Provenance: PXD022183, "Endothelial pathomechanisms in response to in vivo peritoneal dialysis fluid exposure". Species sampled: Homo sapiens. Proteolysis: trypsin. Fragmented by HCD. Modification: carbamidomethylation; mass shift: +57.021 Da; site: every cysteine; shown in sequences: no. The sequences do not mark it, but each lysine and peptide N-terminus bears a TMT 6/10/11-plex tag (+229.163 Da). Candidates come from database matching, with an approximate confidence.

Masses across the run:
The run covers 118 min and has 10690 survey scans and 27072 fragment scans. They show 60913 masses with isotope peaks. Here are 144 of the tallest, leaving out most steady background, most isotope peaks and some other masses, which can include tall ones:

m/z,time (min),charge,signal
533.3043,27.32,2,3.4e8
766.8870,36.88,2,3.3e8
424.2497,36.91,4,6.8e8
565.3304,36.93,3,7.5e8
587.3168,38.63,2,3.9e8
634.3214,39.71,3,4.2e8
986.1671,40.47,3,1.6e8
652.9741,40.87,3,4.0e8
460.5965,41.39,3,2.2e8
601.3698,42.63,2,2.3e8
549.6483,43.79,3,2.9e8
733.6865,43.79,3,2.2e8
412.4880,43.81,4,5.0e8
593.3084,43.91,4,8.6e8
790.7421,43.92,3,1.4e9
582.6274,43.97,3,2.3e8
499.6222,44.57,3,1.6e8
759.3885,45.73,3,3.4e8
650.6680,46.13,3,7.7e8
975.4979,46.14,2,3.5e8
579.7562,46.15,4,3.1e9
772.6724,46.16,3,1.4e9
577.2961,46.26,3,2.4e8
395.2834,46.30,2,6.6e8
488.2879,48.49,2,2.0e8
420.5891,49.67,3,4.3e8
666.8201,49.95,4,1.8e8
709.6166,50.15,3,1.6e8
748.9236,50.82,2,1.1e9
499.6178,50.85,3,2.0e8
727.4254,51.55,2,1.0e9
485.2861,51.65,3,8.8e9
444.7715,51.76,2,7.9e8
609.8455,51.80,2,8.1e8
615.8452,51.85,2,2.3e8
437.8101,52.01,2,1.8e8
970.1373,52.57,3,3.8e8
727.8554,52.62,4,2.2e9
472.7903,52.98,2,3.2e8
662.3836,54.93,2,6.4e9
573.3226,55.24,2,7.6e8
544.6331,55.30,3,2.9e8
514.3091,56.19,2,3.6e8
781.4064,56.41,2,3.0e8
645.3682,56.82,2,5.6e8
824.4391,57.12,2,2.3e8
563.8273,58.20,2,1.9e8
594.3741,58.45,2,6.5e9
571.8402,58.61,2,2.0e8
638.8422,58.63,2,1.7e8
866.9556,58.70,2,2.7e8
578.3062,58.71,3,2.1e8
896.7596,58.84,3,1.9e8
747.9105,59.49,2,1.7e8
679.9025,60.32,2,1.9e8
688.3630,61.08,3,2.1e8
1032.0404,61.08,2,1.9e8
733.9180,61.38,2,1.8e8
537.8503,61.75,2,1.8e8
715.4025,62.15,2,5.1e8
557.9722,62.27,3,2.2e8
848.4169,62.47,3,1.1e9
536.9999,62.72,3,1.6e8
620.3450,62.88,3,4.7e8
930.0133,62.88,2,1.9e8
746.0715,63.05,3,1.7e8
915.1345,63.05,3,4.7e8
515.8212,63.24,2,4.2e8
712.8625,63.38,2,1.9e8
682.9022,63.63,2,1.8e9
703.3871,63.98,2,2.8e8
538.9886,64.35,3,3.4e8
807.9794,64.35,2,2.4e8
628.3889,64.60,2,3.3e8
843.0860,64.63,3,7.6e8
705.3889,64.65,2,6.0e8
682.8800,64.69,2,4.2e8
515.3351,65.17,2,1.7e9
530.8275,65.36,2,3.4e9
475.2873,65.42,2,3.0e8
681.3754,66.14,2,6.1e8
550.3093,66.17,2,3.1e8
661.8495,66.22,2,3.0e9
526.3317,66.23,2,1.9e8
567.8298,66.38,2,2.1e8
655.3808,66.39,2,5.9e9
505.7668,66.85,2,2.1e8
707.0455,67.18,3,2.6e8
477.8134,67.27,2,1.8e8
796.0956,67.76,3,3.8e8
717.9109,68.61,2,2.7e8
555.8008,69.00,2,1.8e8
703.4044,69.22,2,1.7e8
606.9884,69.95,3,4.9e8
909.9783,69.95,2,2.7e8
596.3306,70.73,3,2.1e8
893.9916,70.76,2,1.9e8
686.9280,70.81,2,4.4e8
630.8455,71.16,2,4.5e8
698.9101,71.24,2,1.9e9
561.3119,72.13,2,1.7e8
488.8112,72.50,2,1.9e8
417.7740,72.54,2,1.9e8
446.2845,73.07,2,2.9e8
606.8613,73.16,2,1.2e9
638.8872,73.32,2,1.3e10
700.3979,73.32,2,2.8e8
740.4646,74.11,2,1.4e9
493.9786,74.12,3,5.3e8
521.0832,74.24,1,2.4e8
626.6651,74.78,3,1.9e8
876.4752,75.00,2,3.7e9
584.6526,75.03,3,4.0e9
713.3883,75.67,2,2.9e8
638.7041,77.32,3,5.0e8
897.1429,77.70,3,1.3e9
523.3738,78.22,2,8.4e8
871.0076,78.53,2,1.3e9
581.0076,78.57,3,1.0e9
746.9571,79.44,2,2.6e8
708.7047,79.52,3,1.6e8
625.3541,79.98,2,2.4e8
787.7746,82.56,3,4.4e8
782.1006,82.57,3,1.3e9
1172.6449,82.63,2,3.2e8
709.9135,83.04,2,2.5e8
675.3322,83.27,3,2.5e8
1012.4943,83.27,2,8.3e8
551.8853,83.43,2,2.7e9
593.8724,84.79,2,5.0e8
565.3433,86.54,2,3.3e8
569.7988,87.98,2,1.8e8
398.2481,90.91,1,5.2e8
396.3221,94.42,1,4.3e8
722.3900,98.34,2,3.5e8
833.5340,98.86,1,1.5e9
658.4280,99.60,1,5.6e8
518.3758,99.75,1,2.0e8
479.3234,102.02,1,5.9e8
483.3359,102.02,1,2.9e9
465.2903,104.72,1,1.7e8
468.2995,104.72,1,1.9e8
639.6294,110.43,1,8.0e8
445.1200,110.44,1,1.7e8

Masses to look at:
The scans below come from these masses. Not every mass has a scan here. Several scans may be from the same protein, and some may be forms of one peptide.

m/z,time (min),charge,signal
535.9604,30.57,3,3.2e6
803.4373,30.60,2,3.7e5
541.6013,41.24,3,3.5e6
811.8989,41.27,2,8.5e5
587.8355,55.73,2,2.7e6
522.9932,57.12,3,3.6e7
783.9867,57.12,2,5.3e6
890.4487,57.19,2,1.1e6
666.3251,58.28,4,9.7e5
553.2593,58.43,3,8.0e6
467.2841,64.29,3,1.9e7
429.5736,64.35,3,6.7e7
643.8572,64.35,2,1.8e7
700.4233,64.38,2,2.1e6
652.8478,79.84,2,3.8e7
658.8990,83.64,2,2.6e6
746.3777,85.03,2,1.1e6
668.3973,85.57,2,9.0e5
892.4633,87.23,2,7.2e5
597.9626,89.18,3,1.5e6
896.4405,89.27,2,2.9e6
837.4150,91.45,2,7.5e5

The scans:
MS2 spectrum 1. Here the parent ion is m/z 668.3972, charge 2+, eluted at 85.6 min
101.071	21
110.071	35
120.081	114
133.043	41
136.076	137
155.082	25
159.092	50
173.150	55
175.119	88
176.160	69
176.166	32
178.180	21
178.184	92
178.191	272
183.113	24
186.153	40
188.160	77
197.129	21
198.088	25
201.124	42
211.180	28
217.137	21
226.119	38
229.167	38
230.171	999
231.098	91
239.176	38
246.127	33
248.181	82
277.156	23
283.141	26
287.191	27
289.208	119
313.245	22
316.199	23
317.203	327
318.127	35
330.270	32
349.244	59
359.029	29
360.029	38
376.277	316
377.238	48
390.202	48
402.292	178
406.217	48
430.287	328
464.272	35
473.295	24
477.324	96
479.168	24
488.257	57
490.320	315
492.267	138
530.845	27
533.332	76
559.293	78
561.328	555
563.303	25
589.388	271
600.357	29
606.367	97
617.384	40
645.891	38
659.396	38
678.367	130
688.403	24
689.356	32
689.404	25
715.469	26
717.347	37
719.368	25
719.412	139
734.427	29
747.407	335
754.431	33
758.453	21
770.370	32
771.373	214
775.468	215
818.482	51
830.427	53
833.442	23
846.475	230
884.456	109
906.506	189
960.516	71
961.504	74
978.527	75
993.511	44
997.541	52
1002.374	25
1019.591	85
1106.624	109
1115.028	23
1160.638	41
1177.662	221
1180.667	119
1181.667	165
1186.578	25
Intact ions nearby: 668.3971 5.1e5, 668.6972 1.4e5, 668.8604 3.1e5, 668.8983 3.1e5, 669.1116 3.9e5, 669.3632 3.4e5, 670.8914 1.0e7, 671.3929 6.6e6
Matches: {"SLMWVNK": 0.99}
Source protein: CB1 cannabinoid receptor-interacting protein 1 (CNRIP1, Q96F85)
Fragment ions: imm. W at 159.092 | whole tag at 230.171 | a1 at 289.208 | b1 at 317.203 | y1 at 376.277 | a2 at 402.292 | b2 at 430.287 | y2-NH3 at 473.295 | y2 at 490.320 | a3 at 533.332 | b3 at 561.328 | y3 at 589.388 | prec-H2O++ at 659.396 | a4 at 719.412 | b4 at 747.407 | y4 at 775.468 | a5 at 818.482 | b5 at 846.475 | y5 at 906.506 | b6 at 960.516 | y6 at 1019.591

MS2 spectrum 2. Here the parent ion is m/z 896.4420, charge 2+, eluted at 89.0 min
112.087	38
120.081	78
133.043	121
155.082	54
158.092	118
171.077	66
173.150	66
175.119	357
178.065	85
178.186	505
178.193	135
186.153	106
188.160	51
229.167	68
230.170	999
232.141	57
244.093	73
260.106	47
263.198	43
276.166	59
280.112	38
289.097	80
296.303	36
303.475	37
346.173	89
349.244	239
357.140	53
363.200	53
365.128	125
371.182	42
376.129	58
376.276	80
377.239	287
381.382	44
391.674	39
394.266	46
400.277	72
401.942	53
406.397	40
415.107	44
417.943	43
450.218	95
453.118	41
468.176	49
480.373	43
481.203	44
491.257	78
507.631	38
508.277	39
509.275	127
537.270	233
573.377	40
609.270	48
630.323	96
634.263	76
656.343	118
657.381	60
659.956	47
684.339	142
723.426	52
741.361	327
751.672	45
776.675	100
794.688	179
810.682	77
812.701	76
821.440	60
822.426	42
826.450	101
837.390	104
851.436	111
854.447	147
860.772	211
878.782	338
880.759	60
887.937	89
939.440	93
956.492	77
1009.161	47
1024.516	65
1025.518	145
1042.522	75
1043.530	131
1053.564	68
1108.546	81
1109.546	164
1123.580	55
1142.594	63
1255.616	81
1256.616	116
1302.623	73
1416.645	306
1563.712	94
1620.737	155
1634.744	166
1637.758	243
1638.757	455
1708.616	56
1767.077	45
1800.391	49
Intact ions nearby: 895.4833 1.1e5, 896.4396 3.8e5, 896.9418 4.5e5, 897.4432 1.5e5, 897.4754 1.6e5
Matches: {"FCFGITSVCQSTR": 0.99}
Source protein: Basement membrane-specific heparan sulfate proteoglycan core protein (HSPG2, P98160)
Fragment ions: imm. R-NH3 at 112.087 | imm. F at 120.081 | imm. C(cam) at 133.043 | y1-NH3 at 158.092 | y1 at 175.119 | whole tag at 230.170 | y2 at 276.166 | y3-NH3 at 346.173 | a1 at 349.244 | y3 at 363.200 | int CFG at 365.128 | int CQS at 376.129 | b1 at 377.239 | y4 at 491.257 | a2 at 509.275 | b2 at 537.270 | y5-NH3 at 634.263 | a3 at 656.343 | b3 at 684.339 | b4 at 741.361 | a5 at 826.450 | y7 at 837.390 | b5 at 854.447 | prec-NH3++ at 887.937 | b7-H2O at 1024.516 | b7 at 1042.522 | y10 at 1108.546 | b8-H2O at 1123.580 | y11 at 1255.616 | y11 isotope at 1256.616

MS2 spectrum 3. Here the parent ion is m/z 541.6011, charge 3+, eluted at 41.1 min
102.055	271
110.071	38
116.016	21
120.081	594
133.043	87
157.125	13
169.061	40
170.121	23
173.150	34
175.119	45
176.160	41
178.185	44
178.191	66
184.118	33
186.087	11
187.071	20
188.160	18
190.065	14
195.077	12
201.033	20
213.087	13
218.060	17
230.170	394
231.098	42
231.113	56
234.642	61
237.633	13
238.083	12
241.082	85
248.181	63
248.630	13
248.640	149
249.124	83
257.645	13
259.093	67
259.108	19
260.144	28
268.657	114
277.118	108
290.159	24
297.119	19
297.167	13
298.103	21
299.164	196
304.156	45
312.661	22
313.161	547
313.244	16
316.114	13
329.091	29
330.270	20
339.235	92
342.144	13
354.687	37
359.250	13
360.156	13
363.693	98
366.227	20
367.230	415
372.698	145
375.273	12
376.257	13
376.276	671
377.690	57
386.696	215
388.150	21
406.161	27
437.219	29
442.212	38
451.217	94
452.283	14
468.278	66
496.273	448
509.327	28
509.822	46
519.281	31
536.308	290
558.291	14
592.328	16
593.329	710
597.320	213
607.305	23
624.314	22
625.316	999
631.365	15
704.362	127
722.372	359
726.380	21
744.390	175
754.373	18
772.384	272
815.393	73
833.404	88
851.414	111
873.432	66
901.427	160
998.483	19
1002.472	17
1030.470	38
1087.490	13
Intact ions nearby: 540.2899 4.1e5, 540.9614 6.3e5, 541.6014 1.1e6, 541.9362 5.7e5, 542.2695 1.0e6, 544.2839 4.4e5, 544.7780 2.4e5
Matches: {"HEEFEEGCK": 0.99}
Source protein: Isoform 2 of Glyoxalase domain-containing protein 4 (GLOD4, Q9HC38-2) (or a close relative)
Fragment ions: imm. E at 102.055 | imm. H at 110.071 | imm. F at 120.081 | imm. C(cam) at 133.043 | int EG-H2O at 169.061 | b1++ at 184.118 | int EG at 187.071 | int GC-CO at 190.065 | int GC at 218.060 | whole tag at 230.170 | int EE-CO at 231.098 | int EE-H2O at 241.082 | b2++ at 248.640 | int EF-CO at 249.124 | int EE at 259.093 | int EF-H2O at 259.108 | y2-NH3++ at 260.144 | y2++ at 268.657 | int EF at 277.118 | y3++ at 297.167 | int EEG-H2O at 298.103 | b3-H2O++ at 304.156 | b3++ at 313.161 | int EEG at 316.114 | a1 at 339.235 | y1-NH3 at 359.250 | b1 at 367.230 | y1 at 376.276 | b4-H2O++ at 377.690 | b4++ at 386.696 | int EEF-H2O at 388.150 | int EEF at 406.161 | b5-H2O++ at 442.212 | b5++ at 451.217 | a2 at 468.278 | b2 at 496.273 | y2-NH3 at 519.281 | y2 at 536.308 | y3 at 593.329 | a3 at 597.320 | b3-H2O at 607.305 | b3 at 625.316 | y4-H2O at 704.362 | y4 at 722.372 | a4 at 744.390 | b4-H2O at 754.373 | b4 at 772.384 | y5-H2O at 833.404 | y5 at 851.414 | a5 at 873.432 | b5 at 901.427 | y6 at 998.483 | a6 at 1002.472 | b6 at 1030.470 | b7 at 1087.490

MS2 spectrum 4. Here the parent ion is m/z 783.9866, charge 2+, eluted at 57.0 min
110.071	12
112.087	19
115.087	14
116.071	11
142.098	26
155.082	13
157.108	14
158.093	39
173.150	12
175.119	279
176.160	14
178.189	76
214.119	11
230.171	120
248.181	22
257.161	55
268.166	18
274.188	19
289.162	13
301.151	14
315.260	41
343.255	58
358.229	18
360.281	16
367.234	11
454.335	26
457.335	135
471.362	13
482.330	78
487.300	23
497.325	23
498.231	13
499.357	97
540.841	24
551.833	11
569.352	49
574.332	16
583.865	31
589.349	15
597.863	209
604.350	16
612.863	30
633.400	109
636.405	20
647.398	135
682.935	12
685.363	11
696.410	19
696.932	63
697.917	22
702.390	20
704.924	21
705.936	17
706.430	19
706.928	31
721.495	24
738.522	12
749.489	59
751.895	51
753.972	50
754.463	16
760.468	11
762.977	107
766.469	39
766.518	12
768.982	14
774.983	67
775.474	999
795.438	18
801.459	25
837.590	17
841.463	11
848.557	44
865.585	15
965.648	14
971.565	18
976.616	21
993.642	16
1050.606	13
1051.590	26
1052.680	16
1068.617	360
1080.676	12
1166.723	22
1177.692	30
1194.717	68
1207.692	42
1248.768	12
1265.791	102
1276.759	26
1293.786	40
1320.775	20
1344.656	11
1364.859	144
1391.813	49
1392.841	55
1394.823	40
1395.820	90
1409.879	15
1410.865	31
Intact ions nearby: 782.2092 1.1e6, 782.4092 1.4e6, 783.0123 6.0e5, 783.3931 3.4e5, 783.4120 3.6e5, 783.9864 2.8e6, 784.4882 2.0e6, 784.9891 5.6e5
Matches: {"LRPGIVQSGGVVR": 0.99}
Source protein: Basement membrane-specific heparan sulfate proteoglycan core protein (HSPG2, P98160)
Fragment ions: imm. R-NH3 at 112.087 | int PG at 155.082 | y1-H2O at 157.108 | y1-NH3 at 158.093 | y1 at 175.119 | int GGV at 214.119 | whole tag at 230.171 | y2-NH3 at 257.161 | int PGI at 268.166 | y2 at 274.188 | int SGGV at 301.151 | a1 at 315.260 | b1 at 343.255 | int PGIV at 367.234 | a2 at 471.362 | b2-NH3 at 482.330 | y5 at 487.300 | b7++ at 497.325 | b2 at 499.357 | b8++ at 540.841 | b9++ at 569.352 | y6 at 574.332 | b10-NH3++ at 589.349 | b10++ at 597.863 | y12-NH3++ at 604.350 | y12++ at 612.863 | b4-NH3 at 636.405 | b11++ at 647.398 | y7-NH3 at 685.363 | b12++ at 696.932 | y7 at 702.390 | a5 at 738.522 | b5-NH3 at 749.489 | b5 at 766.518 | prec-H2O++ at 774.983 | prec-NH3++ at 775.474 | y8 at 801.459 | a6 at 837.590 | b6-NH3 at 848.557 | b6 at 865.585 | a7 at 965.648 | y10 at 971.565 | b7-NH3 at 976.616 | b7 at 993.642 | y11-H2O at 1050.606 | y11-NH3 at 1051.590 | a8 at 1052.680 | y11 at 1068.617 | b8 at 1080.676 | a10 at 1166.723 | b10-NH3 at 1177.692 | b10 at 1194.717 | y12-NH3 at 1207.692 | a11 at 1265.791 | b11-NH3 at 1276.759 | b11 at 1293.786

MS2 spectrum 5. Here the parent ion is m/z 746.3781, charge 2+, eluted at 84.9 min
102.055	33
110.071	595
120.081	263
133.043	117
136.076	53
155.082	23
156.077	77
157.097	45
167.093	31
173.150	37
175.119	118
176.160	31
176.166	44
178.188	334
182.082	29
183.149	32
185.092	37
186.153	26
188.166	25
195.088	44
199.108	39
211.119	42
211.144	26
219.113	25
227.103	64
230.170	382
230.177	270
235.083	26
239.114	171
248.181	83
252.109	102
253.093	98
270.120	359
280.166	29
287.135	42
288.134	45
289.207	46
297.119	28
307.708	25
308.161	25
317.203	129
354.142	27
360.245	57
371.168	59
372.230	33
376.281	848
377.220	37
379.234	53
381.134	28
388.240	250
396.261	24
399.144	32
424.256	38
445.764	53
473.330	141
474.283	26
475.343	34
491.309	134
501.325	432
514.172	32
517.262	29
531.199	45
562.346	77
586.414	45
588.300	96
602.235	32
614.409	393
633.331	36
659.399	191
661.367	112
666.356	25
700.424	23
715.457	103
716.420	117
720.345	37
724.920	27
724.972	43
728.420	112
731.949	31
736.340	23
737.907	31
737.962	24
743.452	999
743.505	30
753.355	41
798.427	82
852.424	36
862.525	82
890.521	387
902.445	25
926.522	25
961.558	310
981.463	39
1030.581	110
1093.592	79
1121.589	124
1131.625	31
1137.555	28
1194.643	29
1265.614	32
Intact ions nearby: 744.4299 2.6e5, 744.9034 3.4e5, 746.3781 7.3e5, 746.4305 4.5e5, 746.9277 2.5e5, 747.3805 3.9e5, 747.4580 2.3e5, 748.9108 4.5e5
Matches: {"SALLEFACTHN": 0.99}
Source protein: Leucyl-cystinyl aminopeptidase (LNPEP, Q9UIQ6)
Fragment ions: imm. E at 102.055 | imm. H at 110.071 | imm. F at 120.081 | imm. C(cam) at 133.043 | int TH-CO at 211.119 | int FA at 219.113 | whole tag at 230.170 | int TH at 239.114 | y2-H2O at 252.109 | y2-NH3 at 253.093 | y2 at 270.120 | a1 at 289.207 | b1 at 317.203 | y3-NH3 at 354.142 | a2 at 360.245 | y3 at 371.168 | int CTH-H2O at 381.134 | b2 at 388.240 | int CTH at 399.144 | a3 at 473.330 | b3 at 501.325 | y4-NH3 at 514.172 | y4 at 531.199 | a4 at 586.414 | y5 at 602.235 | b4 at 614.409 | a5 at 715.457 | b5 at 743.452 | a6 at 862.525 | b6 at 890.521 | b7 at 961.558 | a8 at 1093.592 | b8 at 1121.589

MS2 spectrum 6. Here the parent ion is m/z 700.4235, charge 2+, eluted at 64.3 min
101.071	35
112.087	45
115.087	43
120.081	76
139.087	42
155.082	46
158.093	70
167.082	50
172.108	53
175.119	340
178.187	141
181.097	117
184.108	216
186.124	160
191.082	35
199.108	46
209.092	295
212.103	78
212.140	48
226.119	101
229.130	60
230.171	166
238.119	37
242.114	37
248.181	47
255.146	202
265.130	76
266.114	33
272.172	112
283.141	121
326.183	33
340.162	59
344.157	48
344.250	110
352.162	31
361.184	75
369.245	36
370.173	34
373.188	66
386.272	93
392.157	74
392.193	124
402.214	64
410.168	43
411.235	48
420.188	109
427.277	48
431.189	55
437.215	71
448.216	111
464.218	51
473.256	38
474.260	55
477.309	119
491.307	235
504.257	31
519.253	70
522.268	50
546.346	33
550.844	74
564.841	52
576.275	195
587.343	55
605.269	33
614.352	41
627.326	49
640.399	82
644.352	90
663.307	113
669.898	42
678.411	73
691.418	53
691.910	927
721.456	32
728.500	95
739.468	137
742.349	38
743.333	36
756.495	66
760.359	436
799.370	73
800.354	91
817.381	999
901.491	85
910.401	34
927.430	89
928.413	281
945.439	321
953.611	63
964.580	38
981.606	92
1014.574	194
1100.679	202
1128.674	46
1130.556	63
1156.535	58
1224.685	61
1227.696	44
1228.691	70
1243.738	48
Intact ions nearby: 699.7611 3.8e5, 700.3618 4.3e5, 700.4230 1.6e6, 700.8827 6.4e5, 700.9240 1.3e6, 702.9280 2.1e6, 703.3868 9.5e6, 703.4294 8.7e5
Matches: {"RLGTVPQFPR": 0.99}
Source protein: Basement membrane-specific heparan sulfate proteoglycan core protein (HSPG2, P98160)
Fragment ions: imm. Q at 101.071 | imm. R-NH3 at 112.087 | imm. F at 120.081 | y1-NH3 at 158.093 | y1 at 175.119 | whole tag at 230.171 | y2-NH3 at 255.146 | y2 at 272.172 | int PQF at 373.188 | b1 at 386.272 | y3-NH3 at 402.214 | b6++ at 427.277 | b7++ at 491.307 | b8++ at 564.841 | y5-NH3 at 627.326 | b4-NH3 at 640.399 | y5 at 644.352 | prec-H2O++ at 691.418 | prec-NH3++ at 691.910 | a5 at 728.500 | b5-NH3 at 739.468 | b5 at 756.495 | y8 at 901.491 | a7 at 953.611 | b7-NH3 at 964.580 | b7 at 981.606 | y9 at 1014.574 | a8 at 1100.679 | b8 at 1128.674

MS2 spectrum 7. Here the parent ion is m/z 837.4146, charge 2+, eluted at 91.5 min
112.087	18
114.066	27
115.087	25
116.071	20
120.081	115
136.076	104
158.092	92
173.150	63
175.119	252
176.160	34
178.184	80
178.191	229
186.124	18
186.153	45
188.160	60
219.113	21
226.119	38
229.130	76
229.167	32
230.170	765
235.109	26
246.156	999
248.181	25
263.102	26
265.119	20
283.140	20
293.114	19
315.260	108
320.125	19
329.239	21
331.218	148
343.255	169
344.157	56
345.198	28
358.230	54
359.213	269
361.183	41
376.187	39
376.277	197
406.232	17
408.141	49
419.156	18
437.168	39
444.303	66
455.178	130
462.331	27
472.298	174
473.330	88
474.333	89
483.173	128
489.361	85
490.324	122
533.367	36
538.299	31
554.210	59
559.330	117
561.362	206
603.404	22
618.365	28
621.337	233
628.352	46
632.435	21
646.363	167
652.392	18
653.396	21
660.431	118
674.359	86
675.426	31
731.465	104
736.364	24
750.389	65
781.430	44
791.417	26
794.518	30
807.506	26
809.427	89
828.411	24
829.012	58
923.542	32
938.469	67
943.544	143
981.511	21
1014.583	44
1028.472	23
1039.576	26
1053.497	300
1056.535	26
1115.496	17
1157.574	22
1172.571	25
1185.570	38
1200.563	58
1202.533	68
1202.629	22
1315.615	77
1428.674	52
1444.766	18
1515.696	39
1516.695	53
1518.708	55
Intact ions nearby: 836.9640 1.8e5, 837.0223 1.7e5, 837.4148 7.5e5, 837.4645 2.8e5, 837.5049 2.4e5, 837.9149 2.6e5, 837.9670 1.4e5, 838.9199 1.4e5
Matches: {"ELSSYEDFLDAR": 0.99}
Source protein: Leucyl-cystinyl aminopeptidase (LNPEP, Q9UIQ6)
Fragment ions: imm. R-NH3 at 112.087 | imm. F at 120.081 | imm. Y at 136.076 | y1-NH3 at 158.092 | y1 at 175.119 | y2-NH3 at 229.130 | whole tag at 230.170 | int DF-CO at 235.109 | y2 at 246.156 | int DF at 263.102 | int YE-CO at 265.119 | int YE at 293.114 | a1 at 331.218 | y3-NH3 at 344.157 | b1 at 359.213 | y3 at 361.183 | int DFL at 376.187 | int YED at 408.141 | a2 at 444.303 | b2 at 472.298 | b3 at 559.330 | a4 at 618.365 | y5 at 621.337 | b4-H2O at 628.352 | b4 at 646.363 | y6 at 736.364 | a5 at 781.430 | b5-H2O at 791.417 | b5 at 809.427 | prec-H2O++ at 828.411 | b6 at 938.469 | y8 at 1028.472 | b7 at 1053.497 | y9 at 1115.496 | a8 at 1172.571 | b8 at 1200.563 | y10 at 1202.533 | y11 at 1315.615 | b10 at 1428.674

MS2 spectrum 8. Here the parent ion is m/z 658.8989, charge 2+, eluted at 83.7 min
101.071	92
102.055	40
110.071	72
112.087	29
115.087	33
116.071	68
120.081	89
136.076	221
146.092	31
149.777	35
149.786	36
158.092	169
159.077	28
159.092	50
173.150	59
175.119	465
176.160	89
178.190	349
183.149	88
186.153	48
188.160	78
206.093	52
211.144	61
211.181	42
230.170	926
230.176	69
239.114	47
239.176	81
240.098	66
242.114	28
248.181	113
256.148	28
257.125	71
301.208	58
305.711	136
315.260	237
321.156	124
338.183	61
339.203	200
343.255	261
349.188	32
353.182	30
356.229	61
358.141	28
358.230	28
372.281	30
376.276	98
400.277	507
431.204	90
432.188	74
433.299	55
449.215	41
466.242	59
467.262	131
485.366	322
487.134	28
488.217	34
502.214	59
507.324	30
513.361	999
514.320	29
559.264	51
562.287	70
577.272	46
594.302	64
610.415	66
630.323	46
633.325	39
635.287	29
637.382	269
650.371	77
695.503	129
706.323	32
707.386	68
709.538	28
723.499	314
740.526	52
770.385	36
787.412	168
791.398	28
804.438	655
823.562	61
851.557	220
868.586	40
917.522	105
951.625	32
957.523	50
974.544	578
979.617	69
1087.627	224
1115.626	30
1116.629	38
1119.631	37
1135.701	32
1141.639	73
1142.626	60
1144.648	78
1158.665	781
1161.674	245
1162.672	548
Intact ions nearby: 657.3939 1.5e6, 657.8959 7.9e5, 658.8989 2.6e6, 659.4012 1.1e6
Matches: {"LGLPLQQYR": 0.99}
Source protein: Protein phosphatase Slingshot homolog 3 (SSH3, Q8TE77)
Fragment ions: imm. Q at 101.071 | imm. R-NH3 at 112.087 | imm. Y at 136.076 | y1-NH3 at 158.092 | y1 at 175.119 | int LP-CO at 183.149 | int LP at 211.144 | whole tag at 230.170 | int QQ at 257.125 | a1 at 315.260 | y2-NH3 at 321.156 | y2 at 338.183 | int PLQ at 339.203 | b1 at 343.255 | a2 at 372.281 | b2 at 400.277 | y3-NH3 at 449.215 | y3 at 466.242 | int PLQQ at 467.262 | a3 at 485.366 | b3 at 513.361 | y4-NH3 at 577.272 | y4 at 594.302 | b4 at 610.415 | int PLQQY at 630.323 | a5 at 695.503 | y5 at 707.386 | b5 at 723.499 | y6-NH3 at 787.412 | y6 at 804.438 | a6 at 823.562 | b6 at 851.557 | y7 at 917.522 | a7 at 951.625 | y8-NH3 at 957.523 | y8 at 974.544 | b7 at 979.617

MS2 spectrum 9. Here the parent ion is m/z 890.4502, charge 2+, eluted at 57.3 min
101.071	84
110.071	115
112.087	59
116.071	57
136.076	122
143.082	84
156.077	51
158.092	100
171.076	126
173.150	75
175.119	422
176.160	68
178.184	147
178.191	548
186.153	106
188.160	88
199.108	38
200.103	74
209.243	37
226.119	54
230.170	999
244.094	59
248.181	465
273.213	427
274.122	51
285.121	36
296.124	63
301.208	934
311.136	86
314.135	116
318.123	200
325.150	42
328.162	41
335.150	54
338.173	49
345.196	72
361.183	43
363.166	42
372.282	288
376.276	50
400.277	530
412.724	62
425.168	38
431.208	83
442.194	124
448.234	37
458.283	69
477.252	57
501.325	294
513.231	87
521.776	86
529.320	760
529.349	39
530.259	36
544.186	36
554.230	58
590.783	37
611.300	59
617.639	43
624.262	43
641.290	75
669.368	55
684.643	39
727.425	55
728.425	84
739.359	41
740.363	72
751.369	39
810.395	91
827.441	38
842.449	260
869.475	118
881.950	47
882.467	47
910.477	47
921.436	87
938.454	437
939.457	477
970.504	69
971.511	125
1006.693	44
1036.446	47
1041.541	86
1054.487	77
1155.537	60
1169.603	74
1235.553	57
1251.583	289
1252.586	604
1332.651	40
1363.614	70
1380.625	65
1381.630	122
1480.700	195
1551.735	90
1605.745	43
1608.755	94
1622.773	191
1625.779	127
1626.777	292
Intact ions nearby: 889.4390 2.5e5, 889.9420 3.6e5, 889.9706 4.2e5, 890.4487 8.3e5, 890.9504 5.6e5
Matches: {"AVEPTDQAQYLCR": 0.99}
Source protein: Basement membrane-specific heparan sulfate proteoglycan core protein (HSPG2, P98160)
Fragment ions: imm. Q at 101.071 | imm. R-NH3 at 112.087 | imm. Y at 136.076 | y1-NH3 at 158.092 | y1 at 175.119 | int PT at 199.108 | int QA at 200.103 | whole tag at 230.170 | int DQ at 244.094 | a1 at 273.213 | int LC at 274.122 | int PTD-H2O at 296.124 | b1 at 301.208 | int PTD at 314.135 | y2-NH3 at 318.123 | int QAQ at 328.162 | y2 at 335.150 | int AQY at 363.166 | a2 at 372.282 | b2 at 400.277 | y3-NH3 at 431.208 | int PTDQ at 442.194 | y3 at 448.234 | a3 at 501.325 | int PTDQA at 513.231 | b3 at 529.320 | y4 at 611.300 | int PTDQAQ at 641.290 | b5 at 727.425 | y5 at 739.359 | y6 at 810.395 | b6 at 842.449 | y7-NH3 at 921.436 | y7 at 938.454 | y7 isotope at 939.457 | b7 at 970.504 | y8-NH3 at 1036.446 | b8 at 1041.541 | b9 at 1169.603 | y10 at 1251.583 | y11 at 1380.625

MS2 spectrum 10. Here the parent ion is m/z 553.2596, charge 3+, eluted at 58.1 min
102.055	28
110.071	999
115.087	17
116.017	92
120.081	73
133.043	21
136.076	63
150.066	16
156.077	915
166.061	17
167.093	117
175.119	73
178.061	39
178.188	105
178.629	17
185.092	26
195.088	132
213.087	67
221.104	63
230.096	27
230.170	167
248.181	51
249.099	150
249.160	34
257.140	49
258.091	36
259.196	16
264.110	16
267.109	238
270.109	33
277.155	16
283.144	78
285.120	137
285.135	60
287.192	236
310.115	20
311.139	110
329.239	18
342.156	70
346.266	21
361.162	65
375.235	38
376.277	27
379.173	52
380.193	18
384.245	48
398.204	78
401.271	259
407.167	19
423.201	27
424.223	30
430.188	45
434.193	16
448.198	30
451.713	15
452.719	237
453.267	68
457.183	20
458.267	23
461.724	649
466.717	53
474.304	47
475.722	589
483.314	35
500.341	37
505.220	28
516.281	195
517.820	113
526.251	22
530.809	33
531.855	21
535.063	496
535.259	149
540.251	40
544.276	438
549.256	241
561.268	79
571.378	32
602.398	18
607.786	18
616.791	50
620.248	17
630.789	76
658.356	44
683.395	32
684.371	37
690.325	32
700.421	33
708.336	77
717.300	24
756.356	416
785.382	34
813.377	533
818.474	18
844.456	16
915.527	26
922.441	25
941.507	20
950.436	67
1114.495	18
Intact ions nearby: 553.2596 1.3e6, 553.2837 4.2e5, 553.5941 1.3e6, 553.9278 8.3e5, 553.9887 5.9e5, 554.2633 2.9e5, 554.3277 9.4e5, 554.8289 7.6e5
Matches: {"GPCPDGHFYLEH": 0.99}
Source protein: Basement membrane-specific heparan sulfate proteoglycan core protein (HSPG2, P98160)
Fragment ions: imm. E at 102.055 | imm. H at 110.071 | imm. F at 120.081 | imm. C(cam) at 133.043 | imm. Y at 136.076 | y1 at 156.077 | int GH-CO at 167.093 | int PD-CO at 185.092 | int GH at 195.088 | int PD at 213.087 | int PC-CO at 230.096 | whole tag at 230.170 | int YL-CO at 249.160 | int HF-CO at 257.140 | int PC at 258.091 | a1 at 259.196 | y2-H2O at 267.109 | int PDG at 270.109 | int YL at 277.155 | int FY-CO at 283.144 | y2 at 285.120 | int HF at 285.135 | b1 at 287.192 | int DGH at 310.115 | int FY at 311.139 | int GHF at 342.156 | y3-H2O at 380.193 | b2 at 384.245 | y3 at 398.204 | int PDGH at 407.167 | y6++ at 423.201 | int FYL at 424.223 | int HFY at 448.198 | y7++ at 451.713 | int DGHF at 457.183 | b7-H2O++ at 466.717 | b7++ at 475.722 | int GHFY at 505.220 | a3 at 516.281 | b8-H2O++ at 540.251 | b3 at 544.276 | b8++ at 549.256 | y4 at 561.268 | b9++ at 630.789 | y5-H2O at 690.325 | y5 at 708.336 | int PDGHFY at 717.300 | b5 at 756.356 | a6 at 785.382 | b6 at 813.377 | a7 at 922.441 | b7 at 950.436 | y9 at 1114.495

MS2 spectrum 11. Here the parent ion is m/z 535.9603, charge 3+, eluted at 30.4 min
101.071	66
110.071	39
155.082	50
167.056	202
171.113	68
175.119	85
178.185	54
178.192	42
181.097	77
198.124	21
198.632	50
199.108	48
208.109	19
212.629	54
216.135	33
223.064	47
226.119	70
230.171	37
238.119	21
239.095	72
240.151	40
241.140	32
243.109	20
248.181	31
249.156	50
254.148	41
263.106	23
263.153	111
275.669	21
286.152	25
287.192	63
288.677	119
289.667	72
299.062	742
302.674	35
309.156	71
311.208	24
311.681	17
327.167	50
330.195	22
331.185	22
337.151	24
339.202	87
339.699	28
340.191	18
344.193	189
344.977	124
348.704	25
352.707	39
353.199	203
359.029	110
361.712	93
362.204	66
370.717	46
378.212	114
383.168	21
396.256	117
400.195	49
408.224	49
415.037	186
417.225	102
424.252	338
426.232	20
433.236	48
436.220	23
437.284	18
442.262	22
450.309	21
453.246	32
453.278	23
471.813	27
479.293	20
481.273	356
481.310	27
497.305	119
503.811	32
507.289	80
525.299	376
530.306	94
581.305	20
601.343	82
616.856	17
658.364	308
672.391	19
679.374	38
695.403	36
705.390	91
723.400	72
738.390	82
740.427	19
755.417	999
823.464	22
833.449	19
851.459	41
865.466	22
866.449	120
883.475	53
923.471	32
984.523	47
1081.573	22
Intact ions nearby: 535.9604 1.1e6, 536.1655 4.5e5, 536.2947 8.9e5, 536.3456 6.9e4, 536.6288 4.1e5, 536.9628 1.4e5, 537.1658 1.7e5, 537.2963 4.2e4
Matches: {"GHTPTQPGALNQR": 0.99}
Source protein: Basement membrane-specific heparan sulfate proteoglycan core protein (HSPG2, P98160)
Fragment ions: imm. Q at 101.071 | imm. H at 110.071 | int PG at 155.082 | int TP-CO at 171.113 | y1 at 175.119 | int TP-H2O at 181.097 | int QP-CO at 198.124 | int TP at 199.108 | b2++ at 212.629 | int QP at 226.119 | whole tag at 230.171 | int NQ at 243.109 | b3-H2O++ at 254.148 | b3++ at 263.153 | y2-NH3 at 286.152 | b1 at 287.192 | b4-H2O++ at 302.674 | int PTQ-H2O at 309.156 | b4++ at 311.681 | int PTQ at 327.167 | int PGAL at 339.202 | b5-H2O++ at 353.199 | b5++ at 362.204 | y7++ at 378.212 | a2 at 396.256 | y3-NH3 at 400.195 | y3 at 417.225 | b2 at 424.252 | b6++ at 426.232 | int PGALN at 453.246 | a3 at 497.305 | b3-H2O at 507.289 | b3 at 525.299 | y4 at 530.306 | int PGALNQ at 581.305 | y5 at 601.343 | y6 at 658.364 | a5 at 695.403 | b5-H2O at 705.390 | b5 at 723.400 | y7-NH3 at 738.390 | y7 at 755.417 | a6 at 823.464 | b6-H2O at 833.449 | b6 at 851.459 | y8-NH3 at 866.449 | y8 at 883.475 | y9 at 984.523 | y10 at 1081.573

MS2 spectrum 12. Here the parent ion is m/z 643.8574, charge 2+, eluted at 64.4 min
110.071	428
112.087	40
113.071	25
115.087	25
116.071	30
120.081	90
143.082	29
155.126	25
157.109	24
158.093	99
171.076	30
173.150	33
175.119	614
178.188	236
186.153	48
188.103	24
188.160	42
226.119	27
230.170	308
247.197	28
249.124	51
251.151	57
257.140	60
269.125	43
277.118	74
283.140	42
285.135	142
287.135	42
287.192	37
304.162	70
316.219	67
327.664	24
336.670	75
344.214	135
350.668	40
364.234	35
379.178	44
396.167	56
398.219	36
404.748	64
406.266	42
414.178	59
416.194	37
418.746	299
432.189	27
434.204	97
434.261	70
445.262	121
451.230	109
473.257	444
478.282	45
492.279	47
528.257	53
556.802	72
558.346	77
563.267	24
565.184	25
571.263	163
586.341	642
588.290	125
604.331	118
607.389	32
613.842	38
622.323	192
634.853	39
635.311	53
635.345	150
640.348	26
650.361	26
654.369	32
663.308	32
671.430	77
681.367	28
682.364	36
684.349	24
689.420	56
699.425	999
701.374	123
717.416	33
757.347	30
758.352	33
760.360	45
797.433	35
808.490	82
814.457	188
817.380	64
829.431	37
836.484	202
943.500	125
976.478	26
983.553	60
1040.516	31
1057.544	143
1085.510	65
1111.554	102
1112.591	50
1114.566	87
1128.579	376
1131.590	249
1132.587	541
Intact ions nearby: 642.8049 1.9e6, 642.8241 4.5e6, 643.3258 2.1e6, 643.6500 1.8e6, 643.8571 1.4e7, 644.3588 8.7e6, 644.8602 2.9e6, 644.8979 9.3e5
Matches: {"NELLHFER": 0.99}
Source protein: Basement membrane-specific heparan sulfate proteoglycan core protein (HSPG2, P98160)
Fragment ions: imm. H at 110.071 | imm. R-NH3 at 112.087 | imm. F at 120.081 | y1-H2O at 157.109 | y1-NH3 at 158.093 | y1 at 175.119 | whole tag at 230.170 | int FE-CO at 249.124 | int LH at 251.151 | int HF-CO at 257.140 | int FE at 277.118 | int HF at 285.135 | y2-NH3 at 287.135 | y2 at 304.162 | a1 at 316.219 | b1 at 344.214 | int LLH at 364.234 | int HFE-H2O at 396.167 | int LHF at 398.219 | int HFE at 414.178 | b5++ at 418.746 | y3-NH3 at 434.204 | a2 at 445.262 | y3 at 451.230 | b2 at 473.257 | b6++ at 492.279 | b7++ at 556.802 | a3 at 558.346 | y4-NH3 at 571.263 | b3 at 586.341 | y4 at 588.290 | prec-H2O++ at 634.853 | prec-NH3++ at 635.345 | a4 at 671.430 | y5-NH3 at 684.349 | b4 at 699.425 | y5 at 701.374 | y6-NH3 at 797.433 | a5 at 808.490 | y6 at 814.457 | b5 at 836.484 | y7 at 943.500 | b6 at 983.553 | b7 at 1112.591

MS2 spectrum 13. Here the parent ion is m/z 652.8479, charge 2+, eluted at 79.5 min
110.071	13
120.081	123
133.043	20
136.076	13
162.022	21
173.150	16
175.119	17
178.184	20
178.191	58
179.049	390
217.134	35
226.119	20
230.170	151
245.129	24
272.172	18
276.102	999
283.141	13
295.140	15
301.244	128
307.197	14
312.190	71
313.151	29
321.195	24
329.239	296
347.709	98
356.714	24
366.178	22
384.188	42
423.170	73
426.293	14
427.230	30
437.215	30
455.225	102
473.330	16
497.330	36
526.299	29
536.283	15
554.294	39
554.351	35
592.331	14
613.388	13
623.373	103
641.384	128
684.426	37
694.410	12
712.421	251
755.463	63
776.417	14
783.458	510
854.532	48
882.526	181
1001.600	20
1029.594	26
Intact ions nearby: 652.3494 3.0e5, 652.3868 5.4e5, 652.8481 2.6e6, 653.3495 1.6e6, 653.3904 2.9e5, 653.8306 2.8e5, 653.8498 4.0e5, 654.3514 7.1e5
Matches: {"VPAGSAAVFPC": 0.99}
Source protein: Basement membrane-specific heparan sulfate proteoglycan core protein (HSPG2, P98160)
Fragment ions: imm. F at 120.081 | imm. C(cam) at 133.043 | y1 at 179.049 | int FP-CO at 217.134 | int PAG at 226.119 | whole tag at 230.170 | int FP at 245.129 | y2 at 276.102 | a1 at 301.244 | int PAGS at 313.151 | b1 at 329.239 | int PAGSA at 384.188 | y3 at 423.170 | b2 at 426.293 | int PAGSAA at 455.225 | b3 at 497.330 | b4 at 554.351 | a5 at 613.388 | b5-H2O at 623.373 | b5 at 641.384 | a6 at 684.426 | b6-H2O at 694.410 | b6 at 712.421 | a7 at 755.463 | b7 at 783.458 | a8 at 854.532 | b8 at 882.526 | a9 at 1001.600 | b9 at 1029.594

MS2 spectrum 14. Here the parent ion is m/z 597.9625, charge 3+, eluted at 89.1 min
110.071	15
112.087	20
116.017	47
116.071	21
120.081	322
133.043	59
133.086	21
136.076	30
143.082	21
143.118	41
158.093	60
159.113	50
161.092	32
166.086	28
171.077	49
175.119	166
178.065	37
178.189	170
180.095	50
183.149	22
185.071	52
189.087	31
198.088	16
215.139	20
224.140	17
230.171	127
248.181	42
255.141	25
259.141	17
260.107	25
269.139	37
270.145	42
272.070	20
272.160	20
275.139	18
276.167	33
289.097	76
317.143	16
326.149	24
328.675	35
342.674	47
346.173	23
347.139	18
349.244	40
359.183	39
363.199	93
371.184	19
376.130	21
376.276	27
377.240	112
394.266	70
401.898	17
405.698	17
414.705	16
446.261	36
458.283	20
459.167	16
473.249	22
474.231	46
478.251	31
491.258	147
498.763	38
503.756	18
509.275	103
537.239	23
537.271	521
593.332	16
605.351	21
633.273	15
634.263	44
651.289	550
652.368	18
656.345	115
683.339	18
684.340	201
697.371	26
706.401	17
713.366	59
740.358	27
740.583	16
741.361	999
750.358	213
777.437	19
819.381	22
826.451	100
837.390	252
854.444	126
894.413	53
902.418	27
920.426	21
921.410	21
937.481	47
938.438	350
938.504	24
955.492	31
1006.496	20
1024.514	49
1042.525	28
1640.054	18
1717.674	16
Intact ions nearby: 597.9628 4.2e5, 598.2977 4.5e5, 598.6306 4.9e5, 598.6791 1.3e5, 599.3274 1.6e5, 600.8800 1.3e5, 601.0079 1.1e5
Same neutral mass as scan 2, at another charge and at about the same time. The peaks in common include that scan's b4, b5, b7, y1, y2, y3, y4 and y7.
Matches: {"FCFGITSVCQSTR": 0.99}
Source protein: Basement membrane-specific heparan sulfate proteoglycan core protein (HSPG2, P98160)
Fragment ions: imm. R-NH3 at 112.087 | imm. F at 120.081 | imm. C(cam) at 133.043 | y1-NH3 at 158.093 | int TS-CO at 161.092 | int TS-H2O at 171.077 | y1 at 175.119 | int TS at 189.087 | int IT at 215.139 | whole tag at 230.171 | y2-NH3 at 259.141 | int VC at 260.107 | int GIT at 272.160 | y2 at 276.167 | int CQ at 289.097 | y5-H2O++ at 317.143 | y5++ at 326.149 | y3-NH3 at 346.173 | int SVC at 347.139 | a1 at 349.244 | y3 at 363.199 | int CQS at 376.130 | b1 at 377.240 | y4-H2O at 473.249 | y4-NH3 at 474.231 | y4 at 491.258 | a2 at 509.275 | b2 at 537.271 | y5-H2O at 633.273 | y5-NH3 at 634.263 | y5 at 651.289 | a3 at 656.345 | b3 at 684.340 | a4 at 713.366 | b4 at 741.361 | y6 at 750.358 | y7-H2O at 819.381 | a5 at 826.451 | y7 at 837.390 | b5 at 854.444 | y8-H2O at 920.426 | y8-NH3 at 921.410 | b6-H2O at 937.481 | y8 at 938.438 | b6 at 955.492 | b7-H2O at 1024.514 | b7 at 1042.525

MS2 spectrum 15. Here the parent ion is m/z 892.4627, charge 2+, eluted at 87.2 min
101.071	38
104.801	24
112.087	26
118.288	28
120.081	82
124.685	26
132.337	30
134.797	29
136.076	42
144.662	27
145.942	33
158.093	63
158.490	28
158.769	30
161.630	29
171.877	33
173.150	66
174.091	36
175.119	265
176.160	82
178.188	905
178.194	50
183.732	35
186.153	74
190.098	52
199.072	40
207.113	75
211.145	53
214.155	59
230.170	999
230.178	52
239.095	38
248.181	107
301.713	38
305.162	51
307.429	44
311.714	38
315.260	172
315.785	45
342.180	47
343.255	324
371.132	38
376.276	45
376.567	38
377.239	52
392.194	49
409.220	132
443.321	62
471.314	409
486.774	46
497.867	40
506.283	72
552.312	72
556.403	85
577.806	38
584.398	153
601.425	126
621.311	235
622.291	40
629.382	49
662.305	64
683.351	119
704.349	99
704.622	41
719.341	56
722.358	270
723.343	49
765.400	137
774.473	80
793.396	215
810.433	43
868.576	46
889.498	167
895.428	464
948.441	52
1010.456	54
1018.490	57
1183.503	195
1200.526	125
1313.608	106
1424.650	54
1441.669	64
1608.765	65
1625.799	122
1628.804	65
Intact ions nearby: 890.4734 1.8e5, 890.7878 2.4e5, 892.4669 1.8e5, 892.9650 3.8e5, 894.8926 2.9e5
Matches: {"LQIW(kyn)DTAGQESFR": 0.90}
Source protein: Ras-related protein Rab-2A (RAB2A, P61019) (or a close relative)
Fragment ions: imm. Q at 101.071 | imm. R-NH3 at 112.087 | imm. F at 120.081 | y1-NH3 at 158.093 | y1 at 175.119 | whole tag at 230.170 | y2-NH3 at 305.162 | a1 at 315.260 | b1 at 343.255 | y3-NH3 at 392.194 | y3 at 409.220 | a2 at 443.321 | b2 at 471.314 | a3 at 556.403 | b3 at 584.398 | y6 at 723.343 | b4 at 774.473 | b5 at 889.498 | y8 at 895.428 | y9 at 1010.456 | y10-NH3 at 1183.503 | y10 at 1200.526 | y11 at 1313.608 | y12-NH3 at 1424.650 | y12 at 1441.669

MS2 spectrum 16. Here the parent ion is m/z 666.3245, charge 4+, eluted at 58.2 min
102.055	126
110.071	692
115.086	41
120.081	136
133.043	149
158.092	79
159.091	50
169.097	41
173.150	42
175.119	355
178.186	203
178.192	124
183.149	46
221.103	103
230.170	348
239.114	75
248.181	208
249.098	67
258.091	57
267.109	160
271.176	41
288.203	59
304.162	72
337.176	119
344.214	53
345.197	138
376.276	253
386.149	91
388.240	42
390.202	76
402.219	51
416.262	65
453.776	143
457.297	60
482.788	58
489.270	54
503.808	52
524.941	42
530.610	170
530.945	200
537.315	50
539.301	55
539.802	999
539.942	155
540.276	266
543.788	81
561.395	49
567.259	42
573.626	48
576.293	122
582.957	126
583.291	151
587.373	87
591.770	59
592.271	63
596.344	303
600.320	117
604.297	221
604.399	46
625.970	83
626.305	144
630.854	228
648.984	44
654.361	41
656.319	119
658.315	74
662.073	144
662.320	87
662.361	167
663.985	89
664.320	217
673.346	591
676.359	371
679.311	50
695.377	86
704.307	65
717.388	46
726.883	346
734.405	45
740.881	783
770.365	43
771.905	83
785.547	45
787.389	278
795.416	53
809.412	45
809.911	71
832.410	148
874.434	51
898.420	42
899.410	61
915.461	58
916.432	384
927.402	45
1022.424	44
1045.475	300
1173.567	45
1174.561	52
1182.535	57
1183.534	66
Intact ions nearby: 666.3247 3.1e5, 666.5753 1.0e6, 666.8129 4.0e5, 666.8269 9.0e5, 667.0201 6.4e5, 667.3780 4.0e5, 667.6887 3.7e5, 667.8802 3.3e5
Matches: {"DGFKGDLCEHEENPCQLR": 0.99}
Source protein: Basement membrane-specific heparan sulfate proteoglycan core protein (HSPG2, P98160)
Fragment ions: imm. E at 102.055 | imm. H at 110.071 | imm. F at 120.081 | imm. C(cam) at 133.043 | y1-NH3 at 158.092 | y1 at 175.119 | whole tag at 230.170 | int EH-CO at 239.114 | int EH-H2O at 249.098 | int PC at 258.091 | int EH at 267.109 | y2-NH3 at 271.176 | y2 at 288.203 | y5++ at 337.176 | b1 at 345.197 | int PCQ at 386.149 | b2 at 402.219 | y3 at 416.262 | b4++ at 453.776 | b6++ at 539.802 | b10+++ at 539.942 | b10+++ isotope at 540.276 | y4 at 576.293 | b11+++ at 582.957 | b11+++ isotope at 583.291 | y9++ at 591.770 | y9++ isotope at 592.271 | b7++ at 596.344 | b12+++ at 625.970 | b12+++ isotope at 626.305 | y5-NH3 at 656.319 | prec-NH3++++ at 662.073 | prec-NH3++++ isotope at 662.320 | b13+++ at 663.985 | y5 at 673.346 | b8++ at 676.359 | b9++ at 740.881 | y6-NH3 at 770.365 | y6 at 787.389 | b10++ at 809.412 | b10++ isotope at 809.911 | y7-H2O at 898.420 | y7-NH3 at 899.410 | y7 at 916.432 | y8 at 1045.475 | y9 at 1182.535 | y9 isotope at 1183.534

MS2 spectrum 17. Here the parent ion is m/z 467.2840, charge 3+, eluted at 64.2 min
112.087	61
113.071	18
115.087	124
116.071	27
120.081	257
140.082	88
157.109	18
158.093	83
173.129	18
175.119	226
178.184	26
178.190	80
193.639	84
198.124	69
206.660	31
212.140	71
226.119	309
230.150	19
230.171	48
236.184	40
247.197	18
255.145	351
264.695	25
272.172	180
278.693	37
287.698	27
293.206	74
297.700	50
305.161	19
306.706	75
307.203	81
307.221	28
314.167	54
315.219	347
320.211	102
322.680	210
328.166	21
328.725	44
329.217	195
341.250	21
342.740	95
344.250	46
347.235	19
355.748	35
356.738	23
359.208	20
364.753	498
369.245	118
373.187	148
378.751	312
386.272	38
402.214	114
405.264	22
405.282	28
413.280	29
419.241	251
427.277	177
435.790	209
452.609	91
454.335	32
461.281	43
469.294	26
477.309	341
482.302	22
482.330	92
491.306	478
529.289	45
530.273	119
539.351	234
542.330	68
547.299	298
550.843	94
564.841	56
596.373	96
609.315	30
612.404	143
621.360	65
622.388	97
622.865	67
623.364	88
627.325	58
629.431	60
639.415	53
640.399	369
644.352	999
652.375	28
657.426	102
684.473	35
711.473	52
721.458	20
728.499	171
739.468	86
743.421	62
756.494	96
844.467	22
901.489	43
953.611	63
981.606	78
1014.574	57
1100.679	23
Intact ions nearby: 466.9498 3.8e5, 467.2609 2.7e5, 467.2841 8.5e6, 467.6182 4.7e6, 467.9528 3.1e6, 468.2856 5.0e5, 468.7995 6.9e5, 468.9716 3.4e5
Same neutral mass as scan 6, at another charge and at about the same time. Shared peaks include that scan's b7, b7++, b8++, y1, y2, y5, y8 and y9.
Matches: {"RLGTVPQFPR": 0.99}
Source protein: Basement membrane-specific heparan sulfate proteoglycan core protein (HSPG2, P98160)
Fragment ions: imm. R-NH3 at 112.087 | imm. F at 120.081 | y1-H2O at 157.109 | y1-NH3 at 158.093 | y1 at 175.119 | b1++ at 193.639 | int PQ-CO at 198.124 | int PQ at 226.119 | whole tag at 230.171 | y2-NH3 at 255.145 | y2 at 272.172 | b3++ at 278.693 | y5-NH3++ at 314.167 | b4-H2O++ at 320.211 | y5++ at 322.680 | b4++ at 329.217 | int PQF at 373.187 | b5++ at 378.751 | b1 at 386.272 | y3-NH3 at 402.214 | y3 at 419.241 | b6++ at 427.277 | prec-H2O+++ at 461.281 | b7-H2O++ at 482.302 | b2-NH3 at 482.330 | b7++ at 491.306 | y4-H2O at 529.289 | y4-NH3 at 530.273 | b3-NH3 at 539.351 | y4 at 547.299 | b8++ at 564.841 | y5-NH3 at 627.325 | a4 at 629.431 | b4-H2O at 639.415 | b4-NH3 at 640.399 | y5 at 644.352 | b4 at 657.426 | a5 at 728.499 | b5-NH3 at 739.468 | y6 at 743.421 | b5 at 756.494 | y7 at 844.467 | y8 at 901.489 | a7 at 953.611 | b7 at 981.606 | y9 at 1014.574

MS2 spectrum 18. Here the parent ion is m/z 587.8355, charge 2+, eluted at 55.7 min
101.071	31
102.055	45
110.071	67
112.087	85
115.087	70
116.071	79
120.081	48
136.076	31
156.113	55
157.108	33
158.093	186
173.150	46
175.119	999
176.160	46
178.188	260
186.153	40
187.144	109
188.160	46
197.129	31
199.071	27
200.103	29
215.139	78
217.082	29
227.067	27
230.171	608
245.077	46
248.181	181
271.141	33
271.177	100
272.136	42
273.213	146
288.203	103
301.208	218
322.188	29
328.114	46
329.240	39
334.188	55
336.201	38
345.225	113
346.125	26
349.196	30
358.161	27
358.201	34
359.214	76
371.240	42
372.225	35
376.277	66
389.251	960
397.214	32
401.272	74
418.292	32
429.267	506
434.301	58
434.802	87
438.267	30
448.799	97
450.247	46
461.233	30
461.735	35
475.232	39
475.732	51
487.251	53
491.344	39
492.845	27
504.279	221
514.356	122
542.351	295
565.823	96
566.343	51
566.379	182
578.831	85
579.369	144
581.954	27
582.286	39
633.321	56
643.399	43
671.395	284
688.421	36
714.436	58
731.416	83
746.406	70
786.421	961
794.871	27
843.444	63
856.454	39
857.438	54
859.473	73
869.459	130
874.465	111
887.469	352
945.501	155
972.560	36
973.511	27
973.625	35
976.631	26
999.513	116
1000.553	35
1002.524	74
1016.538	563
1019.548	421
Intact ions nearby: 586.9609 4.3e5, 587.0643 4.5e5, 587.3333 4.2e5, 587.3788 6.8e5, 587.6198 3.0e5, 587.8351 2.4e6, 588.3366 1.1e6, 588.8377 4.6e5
Matches: {"AQIEDTLR": 0.99}
Source protein: Coiled-coil domain-containing protein 124 (CCDC124, Q96CT7)
Fragment ions: imm. Q at 101.071 | imm. E at 102.055 | imm. R-NH3 at 112.087 | y1-H2O at 157.108 | y1-NH3 at 158.093 | y1 at 175.119 | int TL-CO at 187.144 | int TL-H2O at 197.129 | int DT-H2O at 199.071 | int TL at 215.139 | int DT at 217.082 | int ED-H2O at 227.067 | whole tag at 230.171 | int ED at 245.077 | y2-NH3 at 271.177 | a1 at 273.213 | y2 at 288.203 | b1 at 301.208 | int EDT-H2O at 328.114 | int EDT at 346.125 | int IED at 358.161 | y3-H2O at 371.240 | y3-NH3 at 372.225 | y3 at 389.251 | a2 at 401.272 | b2 at 429.267 | y4-NH3 at 487.251 | y4 at 504.279 | a3 at 514.356 | b3 at 542.351 | prec-H2O++ at 578.831 | y5 at 633.321 | a4 at 643.399 | b4 at 671.395 | y6 at 746.406 | b5 at 786.421 | y7-H2O at 856.454 | y7-NH3 at 857.438 | a6 at 859.473 | b6-H2O at 869.459 | y7 at 874.465 | b6 at 887.469 | a7 at 972.560 | b7 at 1000.553

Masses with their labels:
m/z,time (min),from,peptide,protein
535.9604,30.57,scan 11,GHTPTQPGALNQR,HSPG2
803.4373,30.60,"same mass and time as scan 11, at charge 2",GHTPTQPGALNQR,HSPG2
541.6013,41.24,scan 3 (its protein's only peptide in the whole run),HEEFEEGCK,GLOD4 (or a close relative) (rests on one peptide)
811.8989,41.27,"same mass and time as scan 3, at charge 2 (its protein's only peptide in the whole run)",HEEFEEGCK,GLOD4 (or a close relative) (rests on one peptide)
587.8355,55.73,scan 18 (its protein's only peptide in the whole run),AQIEDTLR,CCDC124 (rests on one peptide)
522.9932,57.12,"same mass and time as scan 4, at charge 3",LRPGIVQSGGVVR,HSPG2
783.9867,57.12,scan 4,LRPGIVQSGGVVR,HSPG2
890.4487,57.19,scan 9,AVEPTDQAQYLCR,HSPG2
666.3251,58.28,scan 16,DGFKGDLCEHEENPCQLR,HSPG2
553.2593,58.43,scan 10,GPCPDGHFYLEH,HSPG2
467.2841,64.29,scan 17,RLGTVPQFPR,HSPG2
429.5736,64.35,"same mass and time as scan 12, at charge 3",NELLHFER,HSPG2
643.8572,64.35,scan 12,NELLHFER,HSPG2
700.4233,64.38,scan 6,RLGTVPQFPR,HSPG2
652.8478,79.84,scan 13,VPAGSAAVFPC,HSPG2
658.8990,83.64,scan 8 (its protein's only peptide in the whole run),LGLPLQQYR,SSH3 (rests on one peptide)
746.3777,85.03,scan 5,SALLEFACTHN,LNPEP
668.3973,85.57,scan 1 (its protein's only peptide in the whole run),SLMWVNK,CNRIP1 (rests on one peptide)
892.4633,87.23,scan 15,LQIW(kyn)DTAGQESFR,RAB2A (or a close relative)
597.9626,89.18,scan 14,FCFGITSVCQSTR,HSPG2
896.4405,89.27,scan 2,FCFGITSVCQSTR,HSPG2
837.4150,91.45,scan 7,ELSSYEDFLDAR,LNPEP

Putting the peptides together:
- Scans 2, 4, 6, 9, 10, 11, 12, 13, 14, 16 and 17: 9 peptides of Basement membrane-specific heparan sulfate proteoglycan core protein (HSPG2, P98160). These scans cover residues 188-197, 503-514, 522-534, 648-660, 1922-1934, 3347-3354, 3529-3541, 3586-3596 and 4133-4150 of its 4391 residues.
- Scans 5 and 7: 2 peptides of Leucyl-cystinyl aminopeptidase (LNPEP, Q9UIQ6). These scans cover residues 504-515 and 821-831 of its 1025 residues.